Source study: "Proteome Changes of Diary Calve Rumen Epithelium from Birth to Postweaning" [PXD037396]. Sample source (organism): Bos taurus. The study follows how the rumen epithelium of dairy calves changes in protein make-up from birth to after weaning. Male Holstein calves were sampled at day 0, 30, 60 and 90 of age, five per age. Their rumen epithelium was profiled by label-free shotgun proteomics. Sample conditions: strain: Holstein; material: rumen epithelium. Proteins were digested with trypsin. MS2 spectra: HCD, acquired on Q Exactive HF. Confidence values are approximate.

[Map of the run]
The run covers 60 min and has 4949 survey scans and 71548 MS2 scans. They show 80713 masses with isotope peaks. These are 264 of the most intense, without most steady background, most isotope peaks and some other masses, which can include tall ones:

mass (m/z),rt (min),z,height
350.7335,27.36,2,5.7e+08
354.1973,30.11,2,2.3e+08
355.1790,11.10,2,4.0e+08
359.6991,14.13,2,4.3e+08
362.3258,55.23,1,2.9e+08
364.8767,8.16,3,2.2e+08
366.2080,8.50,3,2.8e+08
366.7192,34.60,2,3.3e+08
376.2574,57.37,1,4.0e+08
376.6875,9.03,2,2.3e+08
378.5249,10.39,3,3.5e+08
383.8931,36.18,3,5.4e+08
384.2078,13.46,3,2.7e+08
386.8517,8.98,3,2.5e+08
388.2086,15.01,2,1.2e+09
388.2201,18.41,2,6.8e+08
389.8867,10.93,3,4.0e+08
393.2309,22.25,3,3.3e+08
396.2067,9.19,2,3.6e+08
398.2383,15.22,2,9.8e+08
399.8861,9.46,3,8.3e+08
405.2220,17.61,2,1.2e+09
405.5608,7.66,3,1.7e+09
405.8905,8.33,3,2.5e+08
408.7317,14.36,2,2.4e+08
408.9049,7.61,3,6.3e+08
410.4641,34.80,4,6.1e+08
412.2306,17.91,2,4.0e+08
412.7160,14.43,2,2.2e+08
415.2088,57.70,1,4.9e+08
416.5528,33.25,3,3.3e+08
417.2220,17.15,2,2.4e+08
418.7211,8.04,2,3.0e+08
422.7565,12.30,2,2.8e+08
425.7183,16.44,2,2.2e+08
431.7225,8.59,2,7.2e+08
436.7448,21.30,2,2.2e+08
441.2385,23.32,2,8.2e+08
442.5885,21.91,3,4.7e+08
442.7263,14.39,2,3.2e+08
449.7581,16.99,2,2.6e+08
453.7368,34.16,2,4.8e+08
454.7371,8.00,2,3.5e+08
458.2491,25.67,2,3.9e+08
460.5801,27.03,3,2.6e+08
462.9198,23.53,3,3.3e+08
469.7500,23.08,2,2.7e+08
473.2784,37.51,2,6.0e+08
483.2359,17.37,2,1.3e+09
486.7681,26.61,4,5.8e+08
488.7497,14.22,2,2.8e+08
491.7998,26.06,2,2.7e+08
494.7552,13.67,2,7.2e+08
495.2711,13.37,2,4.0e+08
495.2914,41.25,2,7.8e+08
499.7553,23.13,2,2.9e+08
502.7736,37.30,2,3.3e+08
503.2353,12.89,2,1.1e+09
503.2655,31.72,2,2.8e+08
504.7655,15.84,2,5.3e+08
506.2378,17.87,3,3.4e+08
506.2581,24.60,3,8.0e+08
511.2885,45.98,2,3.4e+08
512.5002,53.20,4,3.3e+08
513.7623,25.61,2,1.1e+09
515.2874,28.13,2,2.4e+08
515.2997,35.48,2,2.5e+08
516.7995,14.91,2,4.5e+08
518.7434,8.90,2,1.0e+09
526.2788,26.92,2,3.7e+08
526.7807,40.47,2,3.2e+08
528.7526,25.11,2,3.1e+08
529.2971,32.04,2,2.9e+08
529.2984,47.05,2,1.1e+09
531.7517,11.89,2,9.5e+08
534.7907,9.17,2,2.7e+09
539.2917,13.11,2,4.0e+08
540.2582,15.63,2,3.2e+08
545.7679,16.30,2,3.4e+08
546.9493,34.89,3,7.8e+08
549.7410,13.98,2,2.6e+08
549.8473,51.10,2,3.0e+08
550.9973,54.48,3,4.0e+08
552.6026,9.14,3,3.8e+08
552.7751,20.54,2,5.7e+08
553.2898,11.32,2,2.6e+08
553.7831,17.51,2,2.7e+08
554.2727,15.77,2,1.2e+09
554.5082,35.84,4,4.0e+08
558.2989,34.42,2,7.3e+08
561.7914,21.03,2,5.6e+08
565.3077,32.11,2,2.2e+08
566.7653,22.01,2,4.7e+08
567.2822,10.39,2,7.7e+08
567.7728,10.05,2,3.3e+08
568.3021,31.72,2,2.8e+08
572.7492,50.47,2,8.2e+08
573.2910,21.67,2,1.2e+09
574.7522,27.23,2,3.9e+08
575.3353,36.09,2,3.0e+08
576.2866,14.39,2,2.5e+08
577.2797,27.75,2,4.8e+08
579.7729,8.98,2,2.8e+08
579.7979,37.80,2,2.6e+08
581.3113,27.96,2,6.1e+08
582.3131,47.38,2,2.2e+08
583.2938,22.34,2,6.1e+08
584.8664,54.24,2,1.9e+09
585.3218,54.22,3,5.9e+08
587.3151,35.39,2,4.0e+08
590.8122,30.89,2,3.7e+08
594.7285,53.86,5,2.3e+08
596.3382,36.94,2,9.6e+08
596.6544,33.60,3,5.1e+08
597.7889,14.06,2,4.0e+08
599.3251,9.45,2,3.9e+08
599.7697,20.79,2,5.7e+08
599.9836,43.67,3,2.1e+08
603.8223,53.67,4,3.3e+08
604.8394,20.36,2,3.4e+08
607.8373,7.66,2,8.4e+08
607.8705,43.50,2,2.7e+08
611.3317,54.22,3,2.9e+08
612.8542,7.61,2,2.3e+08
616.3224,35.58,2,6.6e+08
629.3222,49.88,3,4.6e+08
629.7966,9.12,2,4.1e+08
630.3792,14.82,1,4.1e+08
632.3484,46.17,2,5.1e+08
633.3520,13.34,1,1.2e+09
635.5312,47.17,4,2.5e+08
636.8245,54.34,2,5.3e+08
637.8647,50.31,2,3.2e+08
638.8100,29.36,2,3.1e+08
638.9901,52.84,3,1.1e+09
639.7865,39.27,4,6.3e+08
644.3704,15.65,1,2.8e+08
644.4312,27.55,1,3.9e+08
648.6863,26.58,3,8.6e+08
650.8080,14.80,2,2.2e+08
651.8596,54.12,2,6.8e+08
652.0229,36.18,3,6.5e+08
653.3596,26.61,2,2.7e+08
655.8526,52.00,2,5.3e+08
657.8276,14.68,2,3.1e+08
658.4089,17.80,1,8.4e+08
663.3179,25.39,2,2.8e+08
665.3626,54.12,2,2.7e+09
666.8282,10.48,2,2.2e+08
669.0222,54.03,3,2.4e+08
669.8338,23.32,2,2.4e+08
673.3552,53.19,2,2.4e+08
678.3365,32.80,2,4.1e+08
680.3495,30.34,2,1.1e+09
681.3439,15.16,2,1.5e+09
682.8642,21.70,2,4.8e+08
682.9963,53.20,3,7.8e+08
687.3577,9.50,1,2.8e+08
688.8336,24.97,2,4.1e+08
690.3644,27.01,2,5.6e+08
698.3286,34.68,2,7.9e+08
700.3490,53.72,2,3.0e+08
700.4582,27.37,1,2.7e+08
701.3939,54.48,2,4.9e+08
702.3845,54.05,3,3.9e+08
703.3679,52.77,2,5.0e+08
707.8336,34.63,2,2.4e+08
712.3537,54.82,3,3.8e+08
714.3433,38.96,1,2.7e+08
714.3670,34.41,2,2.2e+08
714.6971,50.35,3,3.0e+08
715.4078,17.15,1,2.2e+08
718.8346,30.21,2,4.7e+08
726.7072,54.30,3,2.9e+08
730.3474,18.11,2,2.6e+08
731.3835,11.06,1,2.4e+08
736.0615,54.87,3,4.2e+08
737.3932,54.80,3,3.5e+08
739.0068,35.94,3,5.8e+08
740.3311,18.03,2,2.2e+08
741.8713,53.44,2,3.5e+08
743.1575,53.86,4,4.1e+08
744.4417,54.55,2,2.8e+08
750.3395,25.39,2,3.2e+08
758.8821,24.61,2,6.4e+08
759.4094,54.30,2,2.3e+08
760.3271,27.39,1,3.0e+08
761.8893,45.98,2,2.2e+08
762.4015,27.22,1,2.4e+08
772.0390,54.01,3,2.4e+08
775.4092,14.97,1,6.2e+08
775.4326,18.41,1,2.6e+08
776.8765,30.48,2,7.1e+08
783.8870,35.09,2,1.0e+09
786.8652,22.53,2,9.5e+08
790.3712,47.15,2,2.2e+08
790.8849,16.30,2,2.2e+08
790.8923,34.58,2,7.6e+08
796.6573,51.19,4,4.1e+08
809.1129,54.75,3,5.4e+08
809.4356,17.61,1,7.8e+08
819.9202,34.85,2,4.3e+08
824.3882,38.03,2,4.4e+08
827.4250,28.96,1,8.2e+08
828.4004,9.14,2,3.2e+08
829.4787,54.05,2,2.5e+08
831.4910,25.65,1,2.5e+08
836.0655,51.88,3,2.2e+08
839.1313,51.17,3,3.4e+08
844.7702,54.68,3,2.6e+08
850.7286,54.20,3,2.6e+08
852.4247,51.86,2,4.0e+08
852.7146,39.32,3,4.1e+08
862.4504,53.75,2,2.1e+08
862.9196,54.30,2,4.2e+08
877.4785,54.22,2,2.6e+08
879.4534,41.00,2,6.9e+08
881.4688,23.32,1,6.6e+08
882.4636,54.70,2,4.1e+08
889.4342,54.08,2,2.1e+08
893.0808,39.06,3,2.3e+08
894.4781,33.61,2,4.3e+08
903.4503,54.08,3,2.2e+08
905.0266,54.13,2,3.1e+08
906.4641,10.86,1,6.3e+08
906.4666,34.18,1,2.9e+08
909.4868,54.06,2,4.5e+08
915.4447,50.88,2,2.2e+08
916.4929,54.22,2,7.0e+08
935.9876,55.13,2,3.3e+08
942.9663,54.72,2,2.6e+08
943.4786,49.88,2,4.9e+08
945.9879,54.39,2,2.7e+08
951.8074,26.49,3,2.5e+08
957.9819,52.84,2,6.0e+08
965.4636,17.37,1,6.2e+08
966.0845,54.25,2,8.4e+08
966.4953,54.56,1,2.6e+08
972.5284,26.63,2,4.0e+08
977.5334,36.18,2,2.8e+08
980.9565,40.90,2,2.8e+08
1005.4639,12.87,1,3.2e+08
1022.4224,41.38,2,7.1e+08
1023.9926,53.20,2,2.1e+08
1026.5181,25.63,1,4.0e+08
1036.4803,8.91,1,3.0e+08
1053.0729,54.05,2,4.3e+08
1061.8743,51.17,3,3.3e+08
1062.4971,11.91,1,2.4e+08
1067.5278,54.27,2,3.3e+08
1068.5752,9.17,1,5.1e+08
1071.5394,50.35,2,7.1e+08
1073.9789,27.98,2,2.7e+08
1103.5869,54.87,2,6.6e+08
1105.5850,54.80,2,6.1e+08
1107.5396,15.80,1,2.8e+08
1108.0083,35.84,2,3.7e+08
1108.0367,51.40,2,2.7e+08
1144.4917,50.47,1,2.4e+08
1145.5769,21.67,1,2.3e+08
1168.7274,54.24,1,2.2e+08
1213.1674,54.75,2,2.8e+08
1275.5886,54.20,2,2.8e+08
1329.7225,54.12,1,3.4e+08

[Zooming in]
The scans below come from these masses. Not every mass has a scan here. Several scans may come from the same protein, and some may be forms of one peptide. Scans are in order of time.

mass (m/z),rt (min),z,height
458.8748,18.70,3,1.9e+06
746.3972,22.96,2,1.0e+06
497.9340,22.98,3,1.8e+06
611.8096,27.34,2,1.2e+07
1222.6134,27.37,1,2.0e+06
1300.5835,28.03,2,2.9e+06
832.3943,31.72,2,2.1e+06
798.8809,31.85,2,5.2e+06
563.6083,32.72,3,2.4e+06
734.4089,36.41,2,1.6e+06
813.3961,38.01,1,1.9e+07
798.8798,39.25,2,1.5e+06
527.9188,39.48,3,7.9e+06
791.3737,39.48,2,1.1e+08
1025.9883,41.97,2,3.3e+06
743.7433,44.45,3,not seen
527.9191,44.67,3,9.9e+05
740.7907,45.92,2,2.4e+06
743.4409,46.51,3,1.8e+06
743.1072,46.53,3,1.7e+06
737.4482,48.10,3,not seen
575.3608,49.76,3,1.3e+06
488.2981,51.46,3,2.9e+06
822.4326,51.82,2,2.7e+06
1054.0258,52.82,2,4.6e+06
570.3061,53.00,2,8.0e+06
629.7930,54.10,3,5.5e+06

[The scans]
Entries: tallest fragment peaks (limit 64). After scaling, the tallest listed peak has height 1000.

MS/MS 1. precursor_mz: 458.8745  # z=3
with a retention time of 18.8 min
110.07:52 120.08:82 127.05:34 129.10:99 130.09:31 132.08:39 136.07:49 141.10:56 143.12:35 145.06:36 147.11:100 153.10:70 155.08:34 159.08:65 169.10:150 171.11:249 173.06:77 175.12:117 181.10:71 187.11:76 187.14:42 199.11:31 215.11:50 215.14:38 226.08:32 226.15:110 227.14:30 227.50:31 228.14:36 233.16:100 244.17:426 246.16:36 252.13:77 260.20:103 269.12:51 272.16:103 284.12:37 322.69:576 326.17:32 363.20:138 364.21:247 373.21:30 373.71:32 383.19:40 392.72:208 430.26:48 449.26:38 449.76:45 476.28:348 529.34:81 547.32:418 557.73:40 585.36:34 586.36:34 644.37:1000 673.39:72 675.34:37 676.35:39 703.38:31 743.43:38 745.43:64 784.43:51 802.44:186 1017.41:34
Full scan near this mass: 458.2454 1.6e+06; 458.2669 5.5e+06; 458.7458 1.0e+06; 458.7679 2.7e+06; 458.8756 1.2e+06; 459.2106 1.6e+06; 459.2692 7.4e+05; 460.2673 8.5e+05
Leading candidate: IFPGN[Deamidated]MDNNSHK
Certainty: 15%
Other contenders: IFPGNMDNN[Deamidated]SHK (10%); IFPGNMDN[Deamidated]NSHK (10%); something else (65%)
The doubt is over which residue is modified.
Protein: Lactadherin (MFGE8, Q95114), if the peptide is right
Fragment ions (best match):
immonium H	110.07
immonium F	120.08
y1-H2O	129.10
y1-NH3	130.09
y1	147.11
a2	233.16
y10^2	557.73
y9	1017.41

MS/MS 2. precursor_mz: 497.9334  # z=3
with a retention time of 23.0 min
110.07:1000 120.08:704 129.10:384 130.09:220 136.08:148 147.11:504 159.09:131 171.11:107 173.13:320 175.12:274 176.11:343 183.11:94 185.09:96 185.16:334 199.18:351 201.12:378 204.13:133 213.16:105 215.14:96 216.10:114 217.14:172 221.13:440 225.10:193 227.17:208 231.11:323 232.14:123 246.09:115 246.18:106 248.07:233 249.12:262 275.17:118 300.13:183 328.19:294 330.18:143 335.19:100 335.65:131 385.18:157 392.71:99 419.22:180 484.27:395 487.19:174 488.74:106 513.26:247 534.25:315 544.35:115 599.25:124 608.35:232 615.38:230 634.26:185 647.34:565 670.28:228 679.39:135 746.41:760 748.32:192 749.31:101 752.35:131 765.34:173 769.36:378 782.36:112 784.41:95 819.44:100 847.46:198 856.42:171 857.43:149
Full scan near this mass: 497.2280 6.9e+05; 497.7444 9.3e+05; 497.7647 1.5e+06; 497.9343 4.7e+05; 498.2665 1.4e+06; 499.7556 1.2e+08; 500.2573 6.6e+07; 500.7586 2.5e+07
Leading candidate: NTELSKEELLSTK
Certainty: 90%
Protein: Small ribosomal subunit protein mS35 (MRPS35, Q2YDF6)
Fragment ions:
y1-H2O	129.10
y1-NH3	130.09
y1	147.11
y3-H2O^2	159.09
b2	216.10
y3	335.19
y7	819.44

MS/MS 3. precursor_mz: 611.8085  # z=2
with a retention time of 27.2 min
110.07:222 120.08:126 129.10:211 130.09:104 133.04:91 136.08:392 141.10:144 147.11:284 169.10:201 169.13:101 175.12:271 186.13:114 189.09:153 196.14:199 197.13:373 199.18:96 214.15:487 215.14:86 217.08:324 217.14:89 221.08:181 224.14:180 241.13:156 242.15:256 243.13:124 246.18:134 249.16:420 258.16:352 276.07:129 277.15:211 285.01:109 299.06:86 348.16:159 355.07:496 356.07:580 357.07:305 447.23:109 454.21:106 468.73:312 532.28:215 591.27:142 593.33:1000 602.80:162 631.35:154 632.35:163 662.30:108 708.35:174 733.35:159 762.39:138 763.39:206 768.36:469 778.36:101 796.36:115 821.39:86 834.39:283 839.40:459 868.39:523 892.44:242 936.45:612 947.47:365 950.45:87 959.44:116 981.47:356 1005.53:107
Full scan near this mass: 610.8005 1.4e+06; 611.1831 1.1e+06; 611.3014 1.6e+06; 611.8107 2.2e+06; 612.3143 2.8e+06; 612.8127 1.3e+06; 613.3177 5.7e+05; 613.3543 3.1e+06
Leading candidate: QLIC[Carbamidomethyl]DPSYVK
Certainty: 99%
Protein: Rab GDP dissociation inhibitor beta (GDI2, P50397)
Fragment ions:
y1-H2O	129.10
y1-NH3	130.09
immonium C(cam)	133.04
immonium Y	136.08
y1	147.11
a2	214.15
b2-H2O	224.14
b2	242.15
y2	246.18
int PSY	348.16
int PSYV	447.23
y5	593.33
precursor-H2O^2	602.80
y6	708.35
b7-H2O	796.36
y7	868.39
b8-H2O	959.44
y8	981.47

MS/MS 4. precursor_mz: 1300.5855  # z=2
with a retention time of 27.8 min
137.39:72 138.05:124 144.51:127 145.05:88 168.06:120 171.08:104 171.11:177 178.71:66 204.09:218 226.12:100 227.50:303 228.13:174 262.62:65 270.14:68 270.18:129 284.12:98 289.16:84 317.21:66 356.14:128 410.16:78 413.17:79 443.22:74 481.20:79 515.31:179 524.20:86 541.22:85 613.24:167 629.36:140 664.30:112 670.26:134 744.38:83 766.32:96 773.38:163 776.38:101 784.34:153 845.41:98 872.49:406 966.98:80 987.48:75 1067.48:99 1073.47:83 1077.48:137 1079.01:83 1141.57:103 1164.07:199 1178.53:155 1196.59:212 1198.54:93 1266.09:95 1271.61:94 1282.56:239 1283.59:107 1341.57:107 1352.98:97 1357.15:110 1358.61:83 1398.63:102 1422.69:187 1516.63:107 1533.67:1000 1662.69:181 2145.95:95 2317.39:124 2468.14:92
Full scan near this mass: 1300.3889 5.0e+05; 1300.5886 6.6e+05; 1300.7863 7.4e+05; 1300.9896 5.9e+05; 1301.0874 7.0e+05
Leading candidate: AVVQGPEEQEPEETSMDDNPTAVK
Certainty: 90%
Protein: Isoform 2 of Urea transporter 1 (SLC14A1, Q5QF96-2) (or a close relative)
Fragment ions:
b2	171.11
int PTA	270.14
b3	270.18
int GPE	284.12
y3	317.21
int PEE	356.14
int GPEE	413.17
y5	515.31
int PEEQE	613.24
y6	629.36
y7	744.38
b10	1067.48
y19^2	1073.47
y10	1077.48
y11	1178.53
y14-NH3	1516.63
y14	1533.67
y15	1662.69
y19	2145.95

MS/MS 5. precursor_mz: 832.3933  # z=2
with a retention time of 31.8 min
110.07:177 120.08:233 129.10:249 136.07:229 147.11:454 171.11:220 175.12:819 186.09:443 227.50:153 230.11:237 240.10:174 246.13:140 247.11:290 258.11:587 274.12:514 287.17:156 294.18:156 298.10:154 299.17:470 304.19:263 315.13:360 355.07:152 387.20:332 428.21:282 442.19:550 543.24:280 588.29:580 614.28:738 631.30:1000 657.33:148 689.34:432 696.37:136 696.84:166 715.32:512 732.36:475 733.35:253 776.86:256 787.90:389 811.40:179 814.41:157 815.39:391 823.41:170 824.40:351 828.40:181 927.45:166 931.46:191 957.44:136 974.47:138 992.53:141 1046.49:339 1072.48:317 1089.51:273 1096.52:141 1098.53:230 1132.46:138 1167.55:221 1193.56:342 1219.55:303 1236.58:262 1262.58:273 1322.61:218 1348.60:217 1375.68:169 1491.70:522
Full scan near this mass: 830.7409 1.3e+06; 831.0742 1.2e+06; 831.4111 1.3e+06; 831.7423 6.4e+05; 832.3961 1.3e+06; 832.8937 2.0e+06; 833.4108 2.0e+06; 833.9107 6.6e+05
Leading candidate: LGQEFDEITPDDR[Deamidated]K
Certainty: 90%
Protein: Fatty acid-binding protein, adipocyte (FABP4, P48035)
Fragment ions:
immonium F	120.08
y1-H2O	129.10
y1	147.11
b2	171.11
y2-NH3	287.17
b3	299.17
y2	304.19
int GQE	315.13
b4	428.21
y5-NH3	614.28
y5	631.30
y6-NH3	715.32
y6	732.36
y7-NH3	828.40
y8-NH3	957.44
y8	974.47
y9-NH3	1072.48
y9	1089.51
y10-NH3	1219.55
y10	1236.58
y11-NH3	1348.60

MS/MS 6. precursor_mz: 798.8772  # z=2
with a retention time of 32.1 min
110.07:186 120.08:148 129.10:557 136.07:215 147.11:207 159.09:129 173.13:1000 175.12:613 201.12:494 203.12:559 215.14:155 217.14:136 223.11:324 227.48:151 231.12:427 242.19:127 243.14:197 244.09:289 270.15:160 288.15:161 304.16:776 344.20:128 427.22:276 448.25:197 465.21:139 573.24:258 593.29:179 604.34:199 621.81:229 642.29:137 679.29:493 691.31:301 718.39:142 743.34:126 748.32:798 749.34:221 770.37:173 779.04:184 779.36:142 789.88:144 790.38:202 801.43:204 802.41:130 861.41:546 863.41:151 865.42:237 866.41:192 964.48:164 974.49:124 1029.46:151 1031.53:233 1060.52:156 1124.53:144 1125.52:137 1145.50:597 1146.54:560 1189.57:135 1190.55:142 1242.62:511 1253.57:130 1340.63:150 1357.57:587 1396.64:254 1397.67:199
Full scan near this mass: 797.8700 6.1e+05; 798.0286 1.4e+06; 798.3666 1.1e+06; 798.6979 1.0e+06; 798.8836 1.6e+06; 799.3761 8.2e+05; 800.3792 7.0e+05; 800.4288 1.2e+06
Leading candidate: MVLEC[Carbamidomethyl]VM[Oxidation]NGVTATR
Certainty: 99%
Protein: Fatty acid-binding protein, adipocyte (FABP4, P48035)
Fragment ions:
y1	175.12
a2	203.12
b2	231.12
b3	344.20
y4	448.25
y6	604.34
y7	718.39
precursor-H2O^2	789.88
precursor-NH3^2	790.38
y8	865.42
y9	964.48
y10-CH4SO	1060.52
y10	1124.53
y11-CH4SO	1189.57
y11	1253.57

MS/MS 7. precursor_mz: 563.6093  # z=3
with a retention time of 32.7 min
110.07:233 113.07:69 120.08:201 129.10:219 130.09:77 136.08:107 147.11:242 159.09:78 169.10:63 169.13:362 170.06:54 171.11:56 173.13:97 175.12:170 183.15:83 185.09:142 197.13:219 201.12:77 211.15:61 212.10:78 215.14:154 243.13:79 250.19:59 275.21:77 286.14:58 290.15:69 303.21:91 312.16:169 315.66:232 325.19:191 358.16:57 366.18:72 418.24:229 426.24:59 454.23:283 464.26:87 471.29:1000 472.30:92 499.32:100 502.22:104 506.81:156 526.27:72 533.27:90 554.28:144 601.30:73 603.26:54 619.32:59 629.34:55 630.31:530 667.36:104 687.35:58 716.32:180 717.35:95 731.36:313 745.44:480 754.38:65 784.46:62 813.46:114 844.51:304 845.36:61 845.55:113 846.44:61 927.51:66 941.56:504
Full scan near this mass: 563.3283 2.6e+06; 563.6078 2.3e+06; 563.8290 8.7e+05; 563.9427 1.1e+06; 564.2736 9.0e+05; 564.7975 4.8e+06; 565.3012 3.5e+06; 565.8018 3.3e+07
Leading candidate: [Delta:H(2)C(2)]-LGQEFDEITPDDRK
Certainty: 90%
Protein: Fatty acid-binding protein, adipocyte (FABP4, P48035)
Fragment ions:
immonium F	120.08
y1-H2O	129.10
y1-NH3	130.09
y1	147.11
a2	169.13
b2	197.13
y2	303.21
y5^2	315.66
b3	325.19
int DEI	358.16
y6^2	366.18
y3	418.24
a4	426.24
b4	454.23
y4	533.27
b5	601.30
y5	630.31
b6	716.32
y6	731.36
b7	845.36

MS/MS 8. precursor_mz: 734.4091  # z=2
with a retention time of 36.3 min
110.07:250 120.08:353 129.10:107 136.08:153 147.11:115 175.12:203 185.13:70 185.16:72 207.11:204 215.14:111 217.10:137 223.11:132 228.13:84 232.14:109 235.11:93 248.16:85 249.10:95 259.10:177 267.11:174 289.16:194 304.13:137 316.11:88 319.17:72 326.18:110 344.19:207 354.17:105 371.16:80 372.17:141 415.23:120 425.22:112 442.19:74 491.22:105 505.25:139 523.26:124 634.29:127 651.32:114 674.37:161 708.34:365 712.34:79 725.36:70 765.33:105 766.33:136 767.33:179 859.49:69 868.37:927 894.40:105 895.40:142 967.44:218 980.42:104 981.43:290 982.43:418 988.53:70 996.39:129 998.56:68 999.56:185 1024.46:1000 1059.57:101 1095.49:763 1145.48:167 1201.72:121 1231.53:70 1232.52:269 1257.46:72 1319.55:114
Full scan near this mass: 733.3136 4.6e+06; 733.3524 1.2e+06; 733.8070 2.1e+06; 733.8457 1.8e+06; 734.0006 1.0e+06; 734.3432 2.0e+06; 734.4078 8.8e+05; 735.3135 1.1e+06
Leading candidate: Q[Ammonia-loss]LALAEGKPLETSK
Certainty: 40%
Other contenders: EHGGSIVNITVLTK (5%); something else (55%)
The fragments do not clearly separate these candidates.
Protein: Methionine--tRNA ligase, cytoplasmic (MARS1, Q2T9L8), if the peptide is right
Fragment ions (best match):
y1-H2O	129.10
y1	147.11
b2-H2O	207.11
y6	674.37
y8	859.49
y9	988.53
y10	1059.57

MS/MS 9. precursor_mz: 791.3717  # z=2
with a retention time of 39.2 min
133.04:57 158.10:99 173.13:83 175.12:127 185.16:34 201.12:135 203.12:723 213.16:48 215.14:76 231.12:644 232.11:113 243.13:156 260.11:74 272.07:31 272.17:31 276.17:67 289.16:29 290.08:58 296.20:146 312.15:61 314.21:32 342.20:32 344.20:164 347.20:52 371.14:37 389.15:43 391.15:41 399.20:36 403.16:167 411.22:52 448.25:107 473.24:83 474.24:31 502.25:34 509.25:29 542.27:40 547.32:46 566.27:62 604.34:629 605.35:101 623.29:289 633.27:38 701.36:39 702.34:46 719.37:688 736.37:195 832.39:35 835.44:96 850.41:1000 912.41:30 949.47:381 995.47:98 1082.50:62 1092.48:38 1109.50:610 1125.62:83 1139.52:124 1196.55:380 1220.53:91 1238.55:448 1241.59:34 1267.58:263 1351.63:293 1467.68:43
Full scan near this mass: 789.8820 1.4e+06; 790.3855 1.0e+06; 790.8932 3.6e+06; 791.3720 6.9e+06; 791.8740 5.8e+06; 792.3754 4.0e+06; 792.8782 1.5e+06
Against scan 6, the neutral mass is about 15.01 Da lighter. The peaks in common include scan 6's b2, b3, y1, y4 and y6. Moved by the same mass: that scan's y8 to 850.41, y9 to 949.47, y10 to 1109.50, y11 to 1238.55.
Leading candidate: MVLEC[Carbamidomethyl]VMN[Deamidated]GVTATR
Certainty: 99%
Protein: Fatty acid-binding protein, adipocyte (FABP4, P48035)
Fragment ions:
immonium C(cam)	133.04
int VT-CO	173.13
y1	175.12
int VL-CO	185.16
int VT	201.12
a2	203.12
int VL	213.16
int LE-CO	215.14
b2	231.12
int C[Carbamidomethyl]V-CO	232.11
int LE	243.13
int C[Carbamidomethyl]V	260.11
int EC[Carbamidomethyl]-H2O	272.07
y2	276.17
int EC[Carbamidomethyl]	290.08
b3	344.20
y3	347.20
int EC[Carbamidomethyl]V-H2O	371.14
int EC[Carbamidomethyl]V	389.15
int C[Carbamidomethyl]VM	391.15
int LEC[Carbamidomethyl]	403.16
y4	448.25
b4	473.24
y5	547.32
y6	604.34
b5	633.27
y7-H2O	701.36
y7-NH3	702.34
y7	719.37
y8-H2O	832.39
y8	850.41
y9	949.47
y10-NH3	1092.48
y10	1109.50
y11-H2O	1220.53
y11	1238.55
y12	1351.63

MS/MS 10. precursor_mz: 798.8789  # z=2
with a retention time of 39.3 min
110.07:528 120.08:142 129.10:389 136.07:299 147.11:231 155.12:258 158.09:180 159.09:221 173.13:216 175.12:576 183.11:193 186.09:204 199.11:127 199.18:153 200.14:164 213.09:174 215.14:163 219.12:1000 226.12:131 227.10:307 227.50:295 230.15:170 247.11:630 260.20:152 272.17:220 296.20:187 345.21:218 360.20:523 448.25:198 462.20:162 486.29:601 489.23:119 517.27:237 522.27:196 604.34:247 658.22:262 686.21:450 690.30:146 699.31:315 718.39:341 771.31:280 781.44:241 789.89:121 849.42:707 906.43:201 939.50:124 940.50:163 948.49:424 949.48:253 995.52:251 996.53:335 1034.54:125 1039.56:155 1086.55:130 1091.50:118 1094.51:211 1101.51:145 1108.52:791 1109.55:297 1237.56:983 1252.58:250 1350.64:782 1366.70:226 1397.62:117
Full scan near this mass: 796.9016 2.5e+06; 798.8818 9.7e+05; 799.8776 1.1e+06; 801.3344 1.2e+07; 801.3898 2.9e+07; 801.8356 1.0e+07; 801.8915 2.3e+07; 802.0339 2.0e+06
The same precursor as scan 6, but 7 min later. A modification may sit on another residue here, which would move the fragments between the two sites. Recurring here: scan 6's y1, y4, y6 and y7.
Leading candidate: M[Oxidation]VLEC[Carbamidomethyl]VMNGVTATR
Certainty: 99%
Protein: Fatty acid-binding protein, adipocyte (FABP4, P48035)
Fragment ions:
y1-NH3	158.09
y1	175.12
b2-CH4SO	183.11
a2	219.12
b2	247.11
b3-CH4SO	296.20
b3	360.20
y4	448.25
b4	489.23
y6	604.34
y7	718.39
precursor-H2O^2	789.89
y8	849.42
y9	948.49
y10-NH3	1091.50
y10	1108.52
y11	1237.56
y12	1350.64

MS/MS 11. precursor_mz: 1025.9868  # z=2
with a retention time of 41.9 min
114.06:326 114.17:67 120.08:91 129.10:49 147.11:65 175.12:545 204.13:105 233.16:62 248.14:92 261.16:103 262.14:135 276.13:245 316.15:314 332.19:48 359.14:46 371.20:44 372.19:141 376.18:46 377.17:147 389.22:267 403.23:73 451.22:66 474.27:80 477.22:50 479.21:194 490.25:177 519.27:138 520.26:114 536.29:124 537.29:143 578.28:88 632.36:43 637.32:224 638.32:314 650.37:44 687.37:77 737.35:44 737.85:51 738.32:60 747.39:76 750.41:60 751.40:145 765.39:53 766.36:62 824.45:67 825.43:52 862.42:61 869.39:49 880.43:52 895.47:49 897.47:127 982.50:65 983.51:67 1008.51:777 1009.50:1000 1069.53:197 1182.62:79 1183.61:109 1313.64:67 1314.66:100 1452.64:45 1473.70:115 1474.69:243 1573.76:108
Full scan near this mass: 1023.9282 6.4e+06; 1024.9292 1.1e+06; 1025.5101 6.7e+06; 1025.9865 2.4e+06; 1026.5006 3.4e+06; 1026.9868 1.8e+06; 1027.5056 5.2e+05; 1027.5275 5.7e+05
Leading candidate: SDIYVC[Carbamidomethyl]MISSAHNVAAQGK
Certainty: 99%
Protein: Rab GDP dissociation inhibitor beta (GDI2, P50397)
Fragment ions:
y1-H2O	129.10
y1	147.11
y2	204.13
b3	316.15
y3	332.19
y4	403.23
a4	451.22
y5	474.27
b4	479.21
b5	578.28
y7	687.37
y14^2	737.35
y14^2 isotope	737.85
b6	738.32
y8	824.45
y9	895.47
y10	982.50
y11	1069.53
y12	1182.62
y13	1313.64
y14	1473.70

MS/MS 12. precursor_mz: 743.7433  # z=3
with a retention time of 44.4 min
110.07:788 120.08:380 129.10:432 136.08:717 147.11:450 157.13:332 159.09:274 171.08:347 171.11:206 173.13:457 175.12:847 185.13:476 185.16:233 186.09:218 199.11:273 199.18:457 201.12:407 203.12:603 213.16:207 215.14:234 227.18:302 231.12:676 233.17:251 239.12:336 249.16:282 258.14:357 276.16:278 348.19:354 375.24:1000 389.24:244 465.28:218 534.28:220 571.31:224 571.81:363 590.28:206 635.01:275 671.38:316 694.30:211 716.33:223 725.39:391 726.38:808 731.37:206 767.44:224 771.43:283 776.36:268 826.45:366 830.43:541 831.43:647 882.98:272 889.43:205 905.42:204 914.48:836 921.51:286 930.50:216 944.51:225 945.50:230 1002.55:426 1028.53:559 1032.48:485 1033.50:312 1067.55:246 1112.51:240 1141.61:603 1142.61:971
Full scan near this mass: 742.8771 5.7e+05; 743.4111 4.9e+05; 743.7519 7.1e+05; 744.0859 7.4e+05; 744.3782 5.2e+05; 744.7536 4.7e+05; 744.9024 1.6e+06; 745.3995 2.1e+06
Leading candidate: LLTHITLELQHYHQLLEK
Certainty: 90%
Protein: Methionine--tRNA ligase, cytoplasmic (MARS1, Q2T9L8)
Fragment ions:
immonium H	110.07
y1-H2O	129.10
immonium Y	136.08
y1	147.11
a2	199.18
b2	227.18
y2-H2O	258.14
y2	276.16
y3	389.24
b4	465.28
y8^2	534.28
y6	767.44
y13^2	826.45
y14^2	882.98
y7	930.50
y8	1067.55

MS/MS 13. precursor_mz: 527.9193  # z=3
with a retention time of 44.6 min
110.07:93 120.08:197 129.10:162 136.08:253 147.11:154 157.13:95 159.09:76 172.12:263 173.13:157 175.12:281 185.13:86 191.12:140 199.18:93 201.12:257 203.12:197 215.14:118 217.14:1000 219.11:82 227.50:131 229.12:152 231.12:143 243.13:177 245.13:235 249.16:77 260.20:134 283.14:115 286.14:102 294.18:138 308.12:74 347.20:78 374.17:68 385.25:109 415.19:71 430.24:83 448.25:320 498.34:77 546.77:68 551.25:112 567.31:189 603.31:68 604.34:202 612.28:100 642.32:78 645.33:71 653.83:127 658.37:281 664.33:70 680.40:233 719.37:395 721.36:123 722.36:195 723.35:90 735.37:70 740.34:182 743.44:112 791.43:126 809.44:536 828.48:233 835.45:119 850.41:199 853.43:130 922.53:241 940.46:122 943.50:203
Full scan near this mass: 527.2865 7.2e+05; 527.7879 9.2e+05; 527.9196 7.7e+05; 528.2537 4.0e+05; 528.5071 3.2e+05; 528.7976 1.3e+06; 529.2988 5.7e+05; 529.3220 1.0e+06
The same neutral mass as scan 9, at another charge, but 5 min later. Recurring here: that scan's b2, y1, y3, y4, y6, y7 and y8.
Leading candidate: MVLEC[Carbamidomethyl]VMN[Deamidated]GVTATR
Certainty: 65%
Other contenders: something else (35%)
Protein: Fatty acid-binding protein, adipocyte (FABP4, P48035), if the peptide is right
Fragment ions:
y1	175.12
a2	203.12
b2	231.12
y3	347.20
y4-H2O	430.24
y4	448.25
y6	604.34
y7	719.37
y8	850.41

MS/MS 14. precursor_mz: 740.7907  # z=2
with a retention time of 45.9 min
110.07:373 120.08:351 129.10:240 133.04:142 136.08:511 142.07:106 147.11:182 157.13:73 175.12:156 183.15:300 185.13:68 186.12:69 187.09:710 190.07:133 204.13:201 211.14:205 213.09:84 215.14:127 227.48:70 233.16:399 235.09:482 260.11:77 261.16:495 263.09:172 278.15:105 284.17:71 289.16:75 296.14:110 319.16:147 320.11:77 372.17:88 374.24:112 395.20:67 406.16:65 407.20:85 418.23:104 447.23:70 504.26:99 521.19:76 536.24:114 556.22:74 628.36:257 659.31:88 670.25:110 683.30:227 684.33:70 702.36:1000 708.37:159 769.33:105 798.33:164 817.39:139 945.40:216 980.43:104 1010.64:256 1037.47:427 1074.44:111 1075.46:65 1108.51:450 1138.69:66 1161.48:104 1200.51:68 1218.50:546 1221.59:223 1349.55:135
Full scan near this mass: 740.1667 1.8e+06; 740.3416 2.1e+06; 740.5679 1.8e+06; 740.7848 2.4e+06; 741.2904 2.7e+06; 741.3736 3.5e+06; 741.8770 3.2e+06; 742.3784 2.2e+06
Leading candidate: MMGSEFDFEEMK
Certainty: 99%
Protein: Rab GDP dissociation inhibitor beta (GDI2, P50397)
Fragment ions:
immonium F	120.08
y1-H2O	129.10
y1	147.11
a2	235.09
b2	263.09
y2	278.15
b3	320.11
int FEE	406.16
y3	407.20
y4	536.24
y5	683.30
y6	798.33
y7	945.40
y8	1074.44
y9	1161.48
y10	1218.50
y11	1349.55
Probable second peptide in the scan: LFLAGYDPTPTMR [z=2] - y1 175.12, b2 261.16, b3 374.24, y4 504.26, y6 702.36, y7 817.39, y9 1037.47, y10 1108.51, y11 1221.59

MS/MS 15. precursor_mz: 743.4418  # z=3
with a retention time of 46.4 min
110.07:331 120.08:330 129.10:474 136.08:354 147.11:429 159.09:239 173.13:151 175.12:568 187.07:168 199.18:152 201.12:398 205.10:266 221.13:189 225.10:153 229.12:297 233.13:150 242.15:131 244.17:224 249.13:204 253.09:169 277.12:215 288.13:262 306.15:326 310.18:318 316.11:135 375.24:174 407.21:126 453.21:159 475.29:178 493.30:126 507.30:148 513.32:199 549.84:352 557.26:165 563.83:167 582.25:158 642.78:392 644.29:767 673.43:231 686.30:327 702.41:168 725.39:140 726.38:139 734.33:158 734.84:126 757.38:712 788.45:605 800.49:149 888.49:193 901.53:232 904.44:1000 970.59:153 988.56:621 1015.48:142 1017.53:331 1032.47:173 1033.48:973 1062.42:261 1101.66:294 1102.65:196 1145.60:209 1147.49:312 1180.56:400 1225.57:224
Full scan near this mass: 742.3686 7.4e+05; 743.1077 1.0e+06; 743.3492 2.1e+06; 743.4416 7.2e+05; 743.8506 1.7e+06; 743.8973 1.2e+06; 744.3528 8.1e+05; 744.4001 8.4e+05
Leading candidate: KVAGM[Oxidation]AKPTLIISLN[Deamidated]GGVVTIK picked at isotope +1
Certainty: 35%
Other contenders: something else (65%)
Protein: Fatty acid-binding protein, adipocyte (FABP4, P48035), if the peptide is right
Fragment ions:
y1-H2O	129.10
y1	147.11
b10^2	507.30
b11^2	563.83
y7	673.43
y8	788.45
y9	901.53
y10	988.56
y11	1101.66

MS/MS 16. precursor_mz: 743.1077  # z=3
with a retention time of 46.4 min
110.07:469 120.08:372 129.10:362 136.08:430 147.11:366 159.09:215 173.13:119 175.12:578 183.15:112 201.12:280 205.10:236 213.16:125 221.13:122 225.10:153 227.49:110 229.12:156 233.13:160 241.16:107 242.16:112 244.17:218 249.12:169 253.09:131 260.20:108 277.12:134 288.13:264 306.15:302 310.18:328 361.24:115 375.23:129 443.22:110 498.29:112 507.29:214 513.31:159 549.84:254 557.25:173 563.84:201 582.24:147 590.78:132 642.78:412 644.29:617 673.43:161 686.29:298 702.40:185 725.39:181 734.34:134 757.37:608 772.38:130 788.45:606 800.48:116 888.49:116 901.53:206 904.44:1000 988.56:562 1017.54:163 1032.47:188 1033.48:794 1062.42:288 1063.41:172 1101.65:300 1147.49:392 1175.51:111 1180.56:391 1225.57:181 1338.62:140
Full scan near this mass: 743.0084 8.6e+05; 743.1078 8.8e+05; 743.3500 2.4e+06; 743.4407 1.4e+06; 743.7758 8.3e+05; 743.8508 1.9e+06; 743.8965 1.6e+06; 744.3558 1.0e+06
Leading candidate: KVAGM[Oxidation]AKPTLIISLN[Deamidated]GGVVTIK
Certainty: 85%
Other contenders: something else (15%)
Protein: Fatty acid-binding protein, adipocyte (FABP4, P48035)
Fragment ions:
y1-H2O	129.10
y1	147.11
y2	260.20
y3	361.24
b10-H2O^2	498.29
b10^2	507.29
b11^2	563.84
y7	673.43
b7	702.40
y8	788.45
y9	901.53
y10	988.56
y11	1101.65

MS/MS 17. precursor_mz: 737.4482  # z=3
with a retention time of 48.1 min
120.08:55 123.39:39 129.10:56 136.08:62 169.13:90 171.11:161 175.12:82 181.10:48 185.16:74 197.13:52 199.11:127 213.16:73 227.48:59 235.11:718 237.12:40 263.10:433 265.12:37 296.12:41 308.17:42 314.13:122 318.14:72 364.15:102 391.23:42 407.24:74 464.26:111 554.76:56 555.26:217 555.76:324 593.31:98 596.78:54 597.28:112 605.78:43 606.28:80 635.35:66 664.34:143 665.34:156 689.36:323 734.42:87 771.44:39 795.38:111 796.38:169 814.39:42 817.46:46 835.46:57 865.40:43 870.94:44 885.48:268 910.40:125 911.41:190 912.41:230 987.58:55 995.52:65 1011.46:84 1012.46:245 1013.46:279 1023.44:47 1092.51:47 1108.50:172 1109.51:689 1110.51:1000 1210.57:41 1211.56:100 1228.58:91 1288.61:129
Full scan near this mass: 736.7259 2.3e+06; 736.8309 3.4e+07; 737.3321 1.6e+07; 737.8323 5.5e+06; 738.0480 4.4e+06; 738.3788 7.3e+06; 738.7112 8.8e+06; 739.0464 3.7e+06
Leading candidate: not identified
Some peaks fit a peptide that may have been co-isolated: DFTPTDMAEFAAR [z=2] - y1 175.12, b2 263.10, b3 364.15, y4 464.26, y5 593.31, y6 664.34, y7 795.38, y8 910.40, y9 1011.46, y10 1108.50

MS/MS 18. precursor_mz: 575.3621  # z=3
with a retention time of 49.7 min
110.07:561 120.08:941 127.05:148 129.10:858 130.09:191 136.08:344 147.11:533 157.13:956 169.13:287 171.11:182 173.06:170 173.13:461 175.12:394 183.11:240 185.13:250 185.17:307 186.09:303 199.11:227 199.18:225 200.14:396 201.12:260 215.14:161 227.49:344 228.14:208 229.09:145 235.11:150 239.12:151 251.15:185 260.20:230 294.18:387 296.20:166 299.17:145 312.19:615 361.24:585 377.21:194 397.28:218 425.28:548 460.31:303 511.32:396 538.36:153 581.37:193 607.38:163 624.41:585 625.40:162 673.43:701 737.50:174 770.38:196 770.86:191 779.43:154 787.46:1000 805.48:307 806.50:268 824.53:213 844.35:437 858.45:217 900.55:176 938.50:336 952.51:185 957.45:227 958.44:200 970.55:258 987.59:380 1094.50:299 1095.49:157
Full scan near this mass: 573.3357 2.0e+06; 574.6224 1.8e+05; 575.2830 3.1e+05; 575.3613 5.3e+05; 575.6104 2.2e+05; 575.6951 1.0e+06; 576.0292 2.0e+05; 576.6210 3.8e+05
Against scan 16, this peptide measures about 503.24 Da lighter. Shared peaks include that scan's y1, y2, y3 and y7.
Leading candidate: AKPTLIISLNGGVVTIK
Certainty: 99%
Protein: Fatty acid-binding protein, adipocyte (FABP4, P48035)
Fragment ions:
y1-H2O	129.10
y1-NH3	130.09
y1	147.11
b2-NH3	183.11
b2	200.14
int NGG	229.09
y2	260.20
int PTL-H2O	294.18
int PTL	312.19
y3	361.24
int PTLI	425.28
y4	460.31
b5	511.32
int PTLII	538.36
y12^2	607.38
b6	624.41
y7	673.43
b7	737.50
y8	787.46
b8-H2O	806.50
b8	824.53
y9	900.55
y10-NH3	970.55
y10	987.59

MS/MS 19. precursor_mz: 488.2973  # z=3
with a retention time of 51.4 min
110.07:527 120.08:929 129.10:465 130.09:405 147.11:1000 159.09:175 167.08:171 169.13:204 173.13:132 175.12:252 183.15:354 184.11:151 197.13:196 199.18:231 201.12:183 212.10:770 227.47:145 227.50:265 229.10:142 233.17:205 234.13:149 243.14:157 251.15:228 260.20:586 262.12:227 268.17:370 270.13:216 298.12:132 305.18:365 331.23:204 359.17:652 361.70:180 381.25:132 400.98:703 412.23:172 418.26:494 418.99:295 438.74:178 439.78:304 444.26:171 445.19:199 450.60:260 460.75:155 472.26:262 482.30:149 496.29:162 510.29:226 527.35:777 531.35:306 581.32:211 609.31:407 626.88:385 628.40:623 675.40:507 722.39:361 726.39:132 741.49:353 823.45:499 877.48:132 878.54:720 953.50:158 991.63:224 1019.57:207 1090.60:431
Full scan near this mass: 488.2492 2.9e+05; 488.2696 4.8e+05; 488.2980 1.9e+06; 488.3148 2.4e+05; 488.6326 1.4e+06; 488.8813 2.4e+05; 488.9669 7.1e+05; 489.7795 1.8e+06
Leading candidate: IPNFLHLTPVAIK
Certainty: 99%
Protein: Small ribosomal subunit protein mS35 (MRPS35, Q2YDF6)
Fragment ions:
immonium H	110.07
immonium F	120.08
y1-H2O	129.10
y1-NH3	130.09
y1	147.11
int PV-CO	169.13
a2	183.15
int PN-CO	184.11
int PV	197.13
int PN	212.10
int NF-CO	234.13
y2	260.20
int NF	262.12
int PVA	268.17
y3	331.23
int PNF	359.17
b6^2	361.70
int PVAI	381.25
y8^2	439.78
a4	444.26
y12^3	450.60
b4	472.26
precursor-H2O^3	482.30
y5	527.35
y11^2	626.88
y6	628.40
y12^2	675.40
b6	722.39
y7	741.49
y8	878.54
y9	991.63

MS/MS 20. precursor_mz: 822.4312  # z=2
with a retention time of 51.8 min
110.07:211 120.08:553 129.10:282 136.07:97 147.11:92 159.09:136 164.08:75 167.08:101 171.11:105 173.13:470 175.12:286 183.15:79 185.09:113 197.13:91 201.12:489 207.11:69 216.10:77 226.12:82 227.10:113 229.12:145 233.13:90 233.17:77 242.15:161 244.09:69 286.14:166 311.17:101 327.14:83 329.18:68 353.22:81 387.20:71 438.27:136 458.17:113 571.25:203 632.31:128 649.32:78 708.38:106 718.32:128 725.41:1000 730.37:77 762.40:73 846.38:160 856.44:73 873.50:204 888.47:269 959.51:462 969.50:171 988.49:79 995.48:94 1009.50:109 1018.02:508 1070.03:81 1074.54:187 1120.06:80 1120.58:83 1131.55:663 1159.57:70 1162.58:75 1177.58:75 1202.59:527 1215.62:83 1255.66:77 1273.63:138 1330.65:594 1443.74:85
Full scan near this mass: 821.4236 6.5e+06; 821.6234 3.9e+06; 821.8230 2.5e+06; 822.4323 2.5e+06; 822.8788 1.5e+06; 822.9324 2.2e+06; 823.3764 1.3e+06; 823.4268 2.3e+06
Leading candidate: SLIGAAGDAYPGPLWR
Certainty: 99%
Protein: Isoform 2 of Urea transporter 1 (SLC14A1, Q5QF96-2) (or a close relative)
Fragment ions:
immonium Y	136.07
immonium W	159.09
int IG	171.11
a2	173.13
y1	175.12
b2	201.12
int IGA	242.15
int AGD	244.09
b4-H2O	353.22
y6-NH3	708.38
y6	725.41
y7	888.47
y8	959.51
y9	1074.54
y10	1131.55
y11	1202.59
y12	1273.63
y13	1330.65
y14	1443.74

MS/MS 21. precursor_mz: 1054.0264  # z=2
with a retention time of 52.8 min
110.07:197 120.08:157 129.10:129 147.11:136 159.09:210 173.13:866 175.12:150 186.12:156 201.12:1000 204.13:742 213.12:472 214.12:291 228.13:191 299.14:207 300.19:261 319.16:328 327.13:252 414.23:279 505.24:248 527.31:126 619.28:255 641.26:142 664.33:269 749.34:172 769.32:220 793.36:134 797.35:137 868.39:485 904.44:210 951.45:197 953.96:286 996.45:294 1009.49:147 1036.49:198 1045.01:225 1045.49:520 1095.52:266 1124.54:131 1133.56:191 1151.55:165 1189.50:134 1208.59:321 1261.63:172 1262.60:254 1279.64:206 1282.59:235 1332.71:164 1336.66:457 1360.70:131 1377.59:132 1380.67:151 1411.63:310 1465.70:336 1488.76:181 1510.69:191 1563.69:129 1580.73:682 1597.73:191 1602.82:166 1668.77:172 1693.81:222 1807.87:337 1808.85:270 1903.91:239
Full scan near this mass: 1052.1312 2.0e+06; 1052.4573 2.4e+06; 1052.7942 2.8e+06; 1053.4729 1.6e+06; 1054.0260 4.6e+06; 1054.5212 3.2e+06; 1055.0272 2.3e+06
Leading candidate: no reliable match

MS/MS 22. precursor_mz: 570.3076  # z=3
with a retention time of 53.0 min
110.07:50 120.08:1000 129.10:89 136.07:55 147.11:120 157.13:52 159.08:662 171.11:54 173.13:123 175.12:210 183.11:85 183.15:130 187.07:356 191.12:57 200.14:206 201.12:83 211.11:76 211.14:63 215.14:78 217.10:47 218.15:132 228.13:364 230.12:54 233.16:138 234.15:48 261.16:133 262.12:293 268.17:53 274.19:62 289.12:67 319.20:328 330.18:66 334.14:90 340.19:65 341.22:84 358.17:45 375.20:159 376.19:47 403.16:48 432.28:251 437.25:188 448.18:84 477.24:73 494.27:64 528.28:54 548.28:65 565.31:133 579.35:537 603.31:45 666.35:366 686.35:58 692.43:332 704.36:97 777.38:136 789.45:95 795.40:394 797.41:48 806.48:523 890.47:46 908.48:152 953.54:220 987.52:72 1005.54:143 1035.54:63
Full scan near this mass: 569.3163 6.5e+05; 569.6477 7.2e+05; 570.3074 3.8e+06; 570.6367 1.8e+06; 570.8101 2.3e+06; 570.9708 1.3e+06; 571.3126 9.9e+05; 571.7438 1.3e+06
Leading candidate: INLFDTPLETQYVR
Certainty: 90%
Protein: Lactadherin (MFGE8, Q95114)
Fragment ions:
immonium F	120.08
immonium Y	136.07
y1	175.12
a2	200.14
b2-NH3	211.11
b2	228.13
y2	274.19
b3	341.22
int NLF	375.20
y3	437.25
y8-H2O^2	494.27
y4-NH3	548.28
y4	565.31
b5	603.31
y5	666.35
b6-H2O	686.35
b6	704.36
y6-H2O	777.38
y6	795.40
y7-H2O	890.47
y7	908.48
y8-H2O	987.52
y8	1005.54
Probable second peptide in the scan: DAFNIFLTAK [z=2] - y1 147.11, b2 187.07, y2 218.15, y3 319.20, b3 334.14, y4 432.28, b4 448.18, y5 579.35, y6 692.43, y7 806.48, y8 953.54

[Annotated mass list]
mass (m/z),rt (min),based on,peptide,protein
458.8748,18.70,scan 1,IFPGN[Deamidated]MDNNSHK (only a guess),"MFGE8, if the peptide is right"
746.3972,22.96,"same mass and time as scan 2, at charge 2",NTELSKEELLSTK,MRPS35
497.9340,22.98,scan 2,NTELSKEELLSTK,MRPS35
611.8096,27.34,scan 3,QLIC[Carbamidomethyl]DPSYVK,GDI2
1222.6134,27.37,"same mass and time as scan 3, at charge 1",QLIC[Carbamidomethyl]DPSYVK,GDI2
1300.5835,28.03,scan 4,AVVQGPEEQEPEETSMDDNPTAVK,SLC14A1 (or a close relative)
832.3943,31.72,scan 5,LGQEFDEITPDDR[Deamidated]K,FABP4
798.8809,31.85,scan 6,MVLEC[Carbamidomethyl]VM[Oxidation]NGVTATR,FABP4
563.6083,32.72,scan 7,[Delta:H(2)C(2)]-LGQEFDEITPDDRK,FABP4
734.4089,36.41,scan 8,Q[Ammonia-loss]LALAEGKPLETSK (only a guess),"MARS1, if the peptide is right"
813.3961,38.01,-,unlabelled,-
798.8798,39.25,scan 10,M[Oxidation]VLEC[Carbamidomethyl]VMNGVTATR,FABP4
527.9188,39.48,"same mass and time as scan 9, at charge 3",MVLEC[Carbamidomethyl]VMN[Deamidated]GVTATR,FABP4
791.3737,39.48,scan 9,MVLEC[Carbamidomethyl]VMN[Deamidated]GVTATR,FABP4
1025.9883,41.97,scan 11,SDIYVC[Carbamidomethyl]MISSAHNVAAQGK,GDI2
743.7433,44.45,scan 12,LLTHITLELQHYHQLLEK,MARS1
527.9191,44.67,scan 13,MVLEC[Carbamidomethyl]VMN[Deamidated]GVTATR (uncertain),"FABP4, if the peptide is right"
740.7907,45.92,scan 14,MMGSEFDFEEMK,GDI2
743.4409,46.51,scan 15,KVAGM[Oxidation]AKPTLIISLN[Deamidated]GGVVTIK picked at isotope +1 (only a guess),"FABP4, if the peptide is right"
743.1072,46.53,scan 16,KVAGM[Oxidation]AKPTLIISLN[Deamidated]GGVVTIK,FABP4
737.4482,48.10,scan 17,unlabelled,-
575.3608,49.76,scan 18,AKPTLIISLNGGVVTIK,FABP4
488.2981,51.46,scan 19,IPNFLHLTPVAIK,MRPS35
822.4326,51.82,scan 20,SLIGAAGDAYPGPLWR,SLC14A1 (or a close relative)
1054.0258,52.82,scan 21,unlabelled,-
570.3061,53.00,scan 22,INLFDTPLETQYVR,MFGE8
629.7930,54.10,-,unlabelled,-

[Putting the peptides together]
- Scans 2 and 19: 2 peptides of Small ribosomal subunit protein mS35 (MRPS35, Q2YDF6). These scans cover residues 110-122 and 277-289 of its 325 residues.
- Scans 3, 11 and 14: 3 peptides of Rab GDP dissociation inhibitor beta (GDI2, P50397). These scans cover residues 279-288, 330-348 and 424-435 of its 445 residues.
- Scans 4 and 20: 2 peptides of Isoform 2 of Urea transporter 1 (SLC14A1, Q5QF96-2). These scans cover residues 5-20 and 41-64 of its 439 residues. Each could also come from a close relative.
- Scans 5, 6, 7, 9, 10, 16 and 18: 4 peptides of Fatty acid-binding protein, adipocyte (FABP4, P48035). These scans cover residues 32-53, 67-80 and 114-127 of its 132 residues. Scans 13 and 15 may belong here too.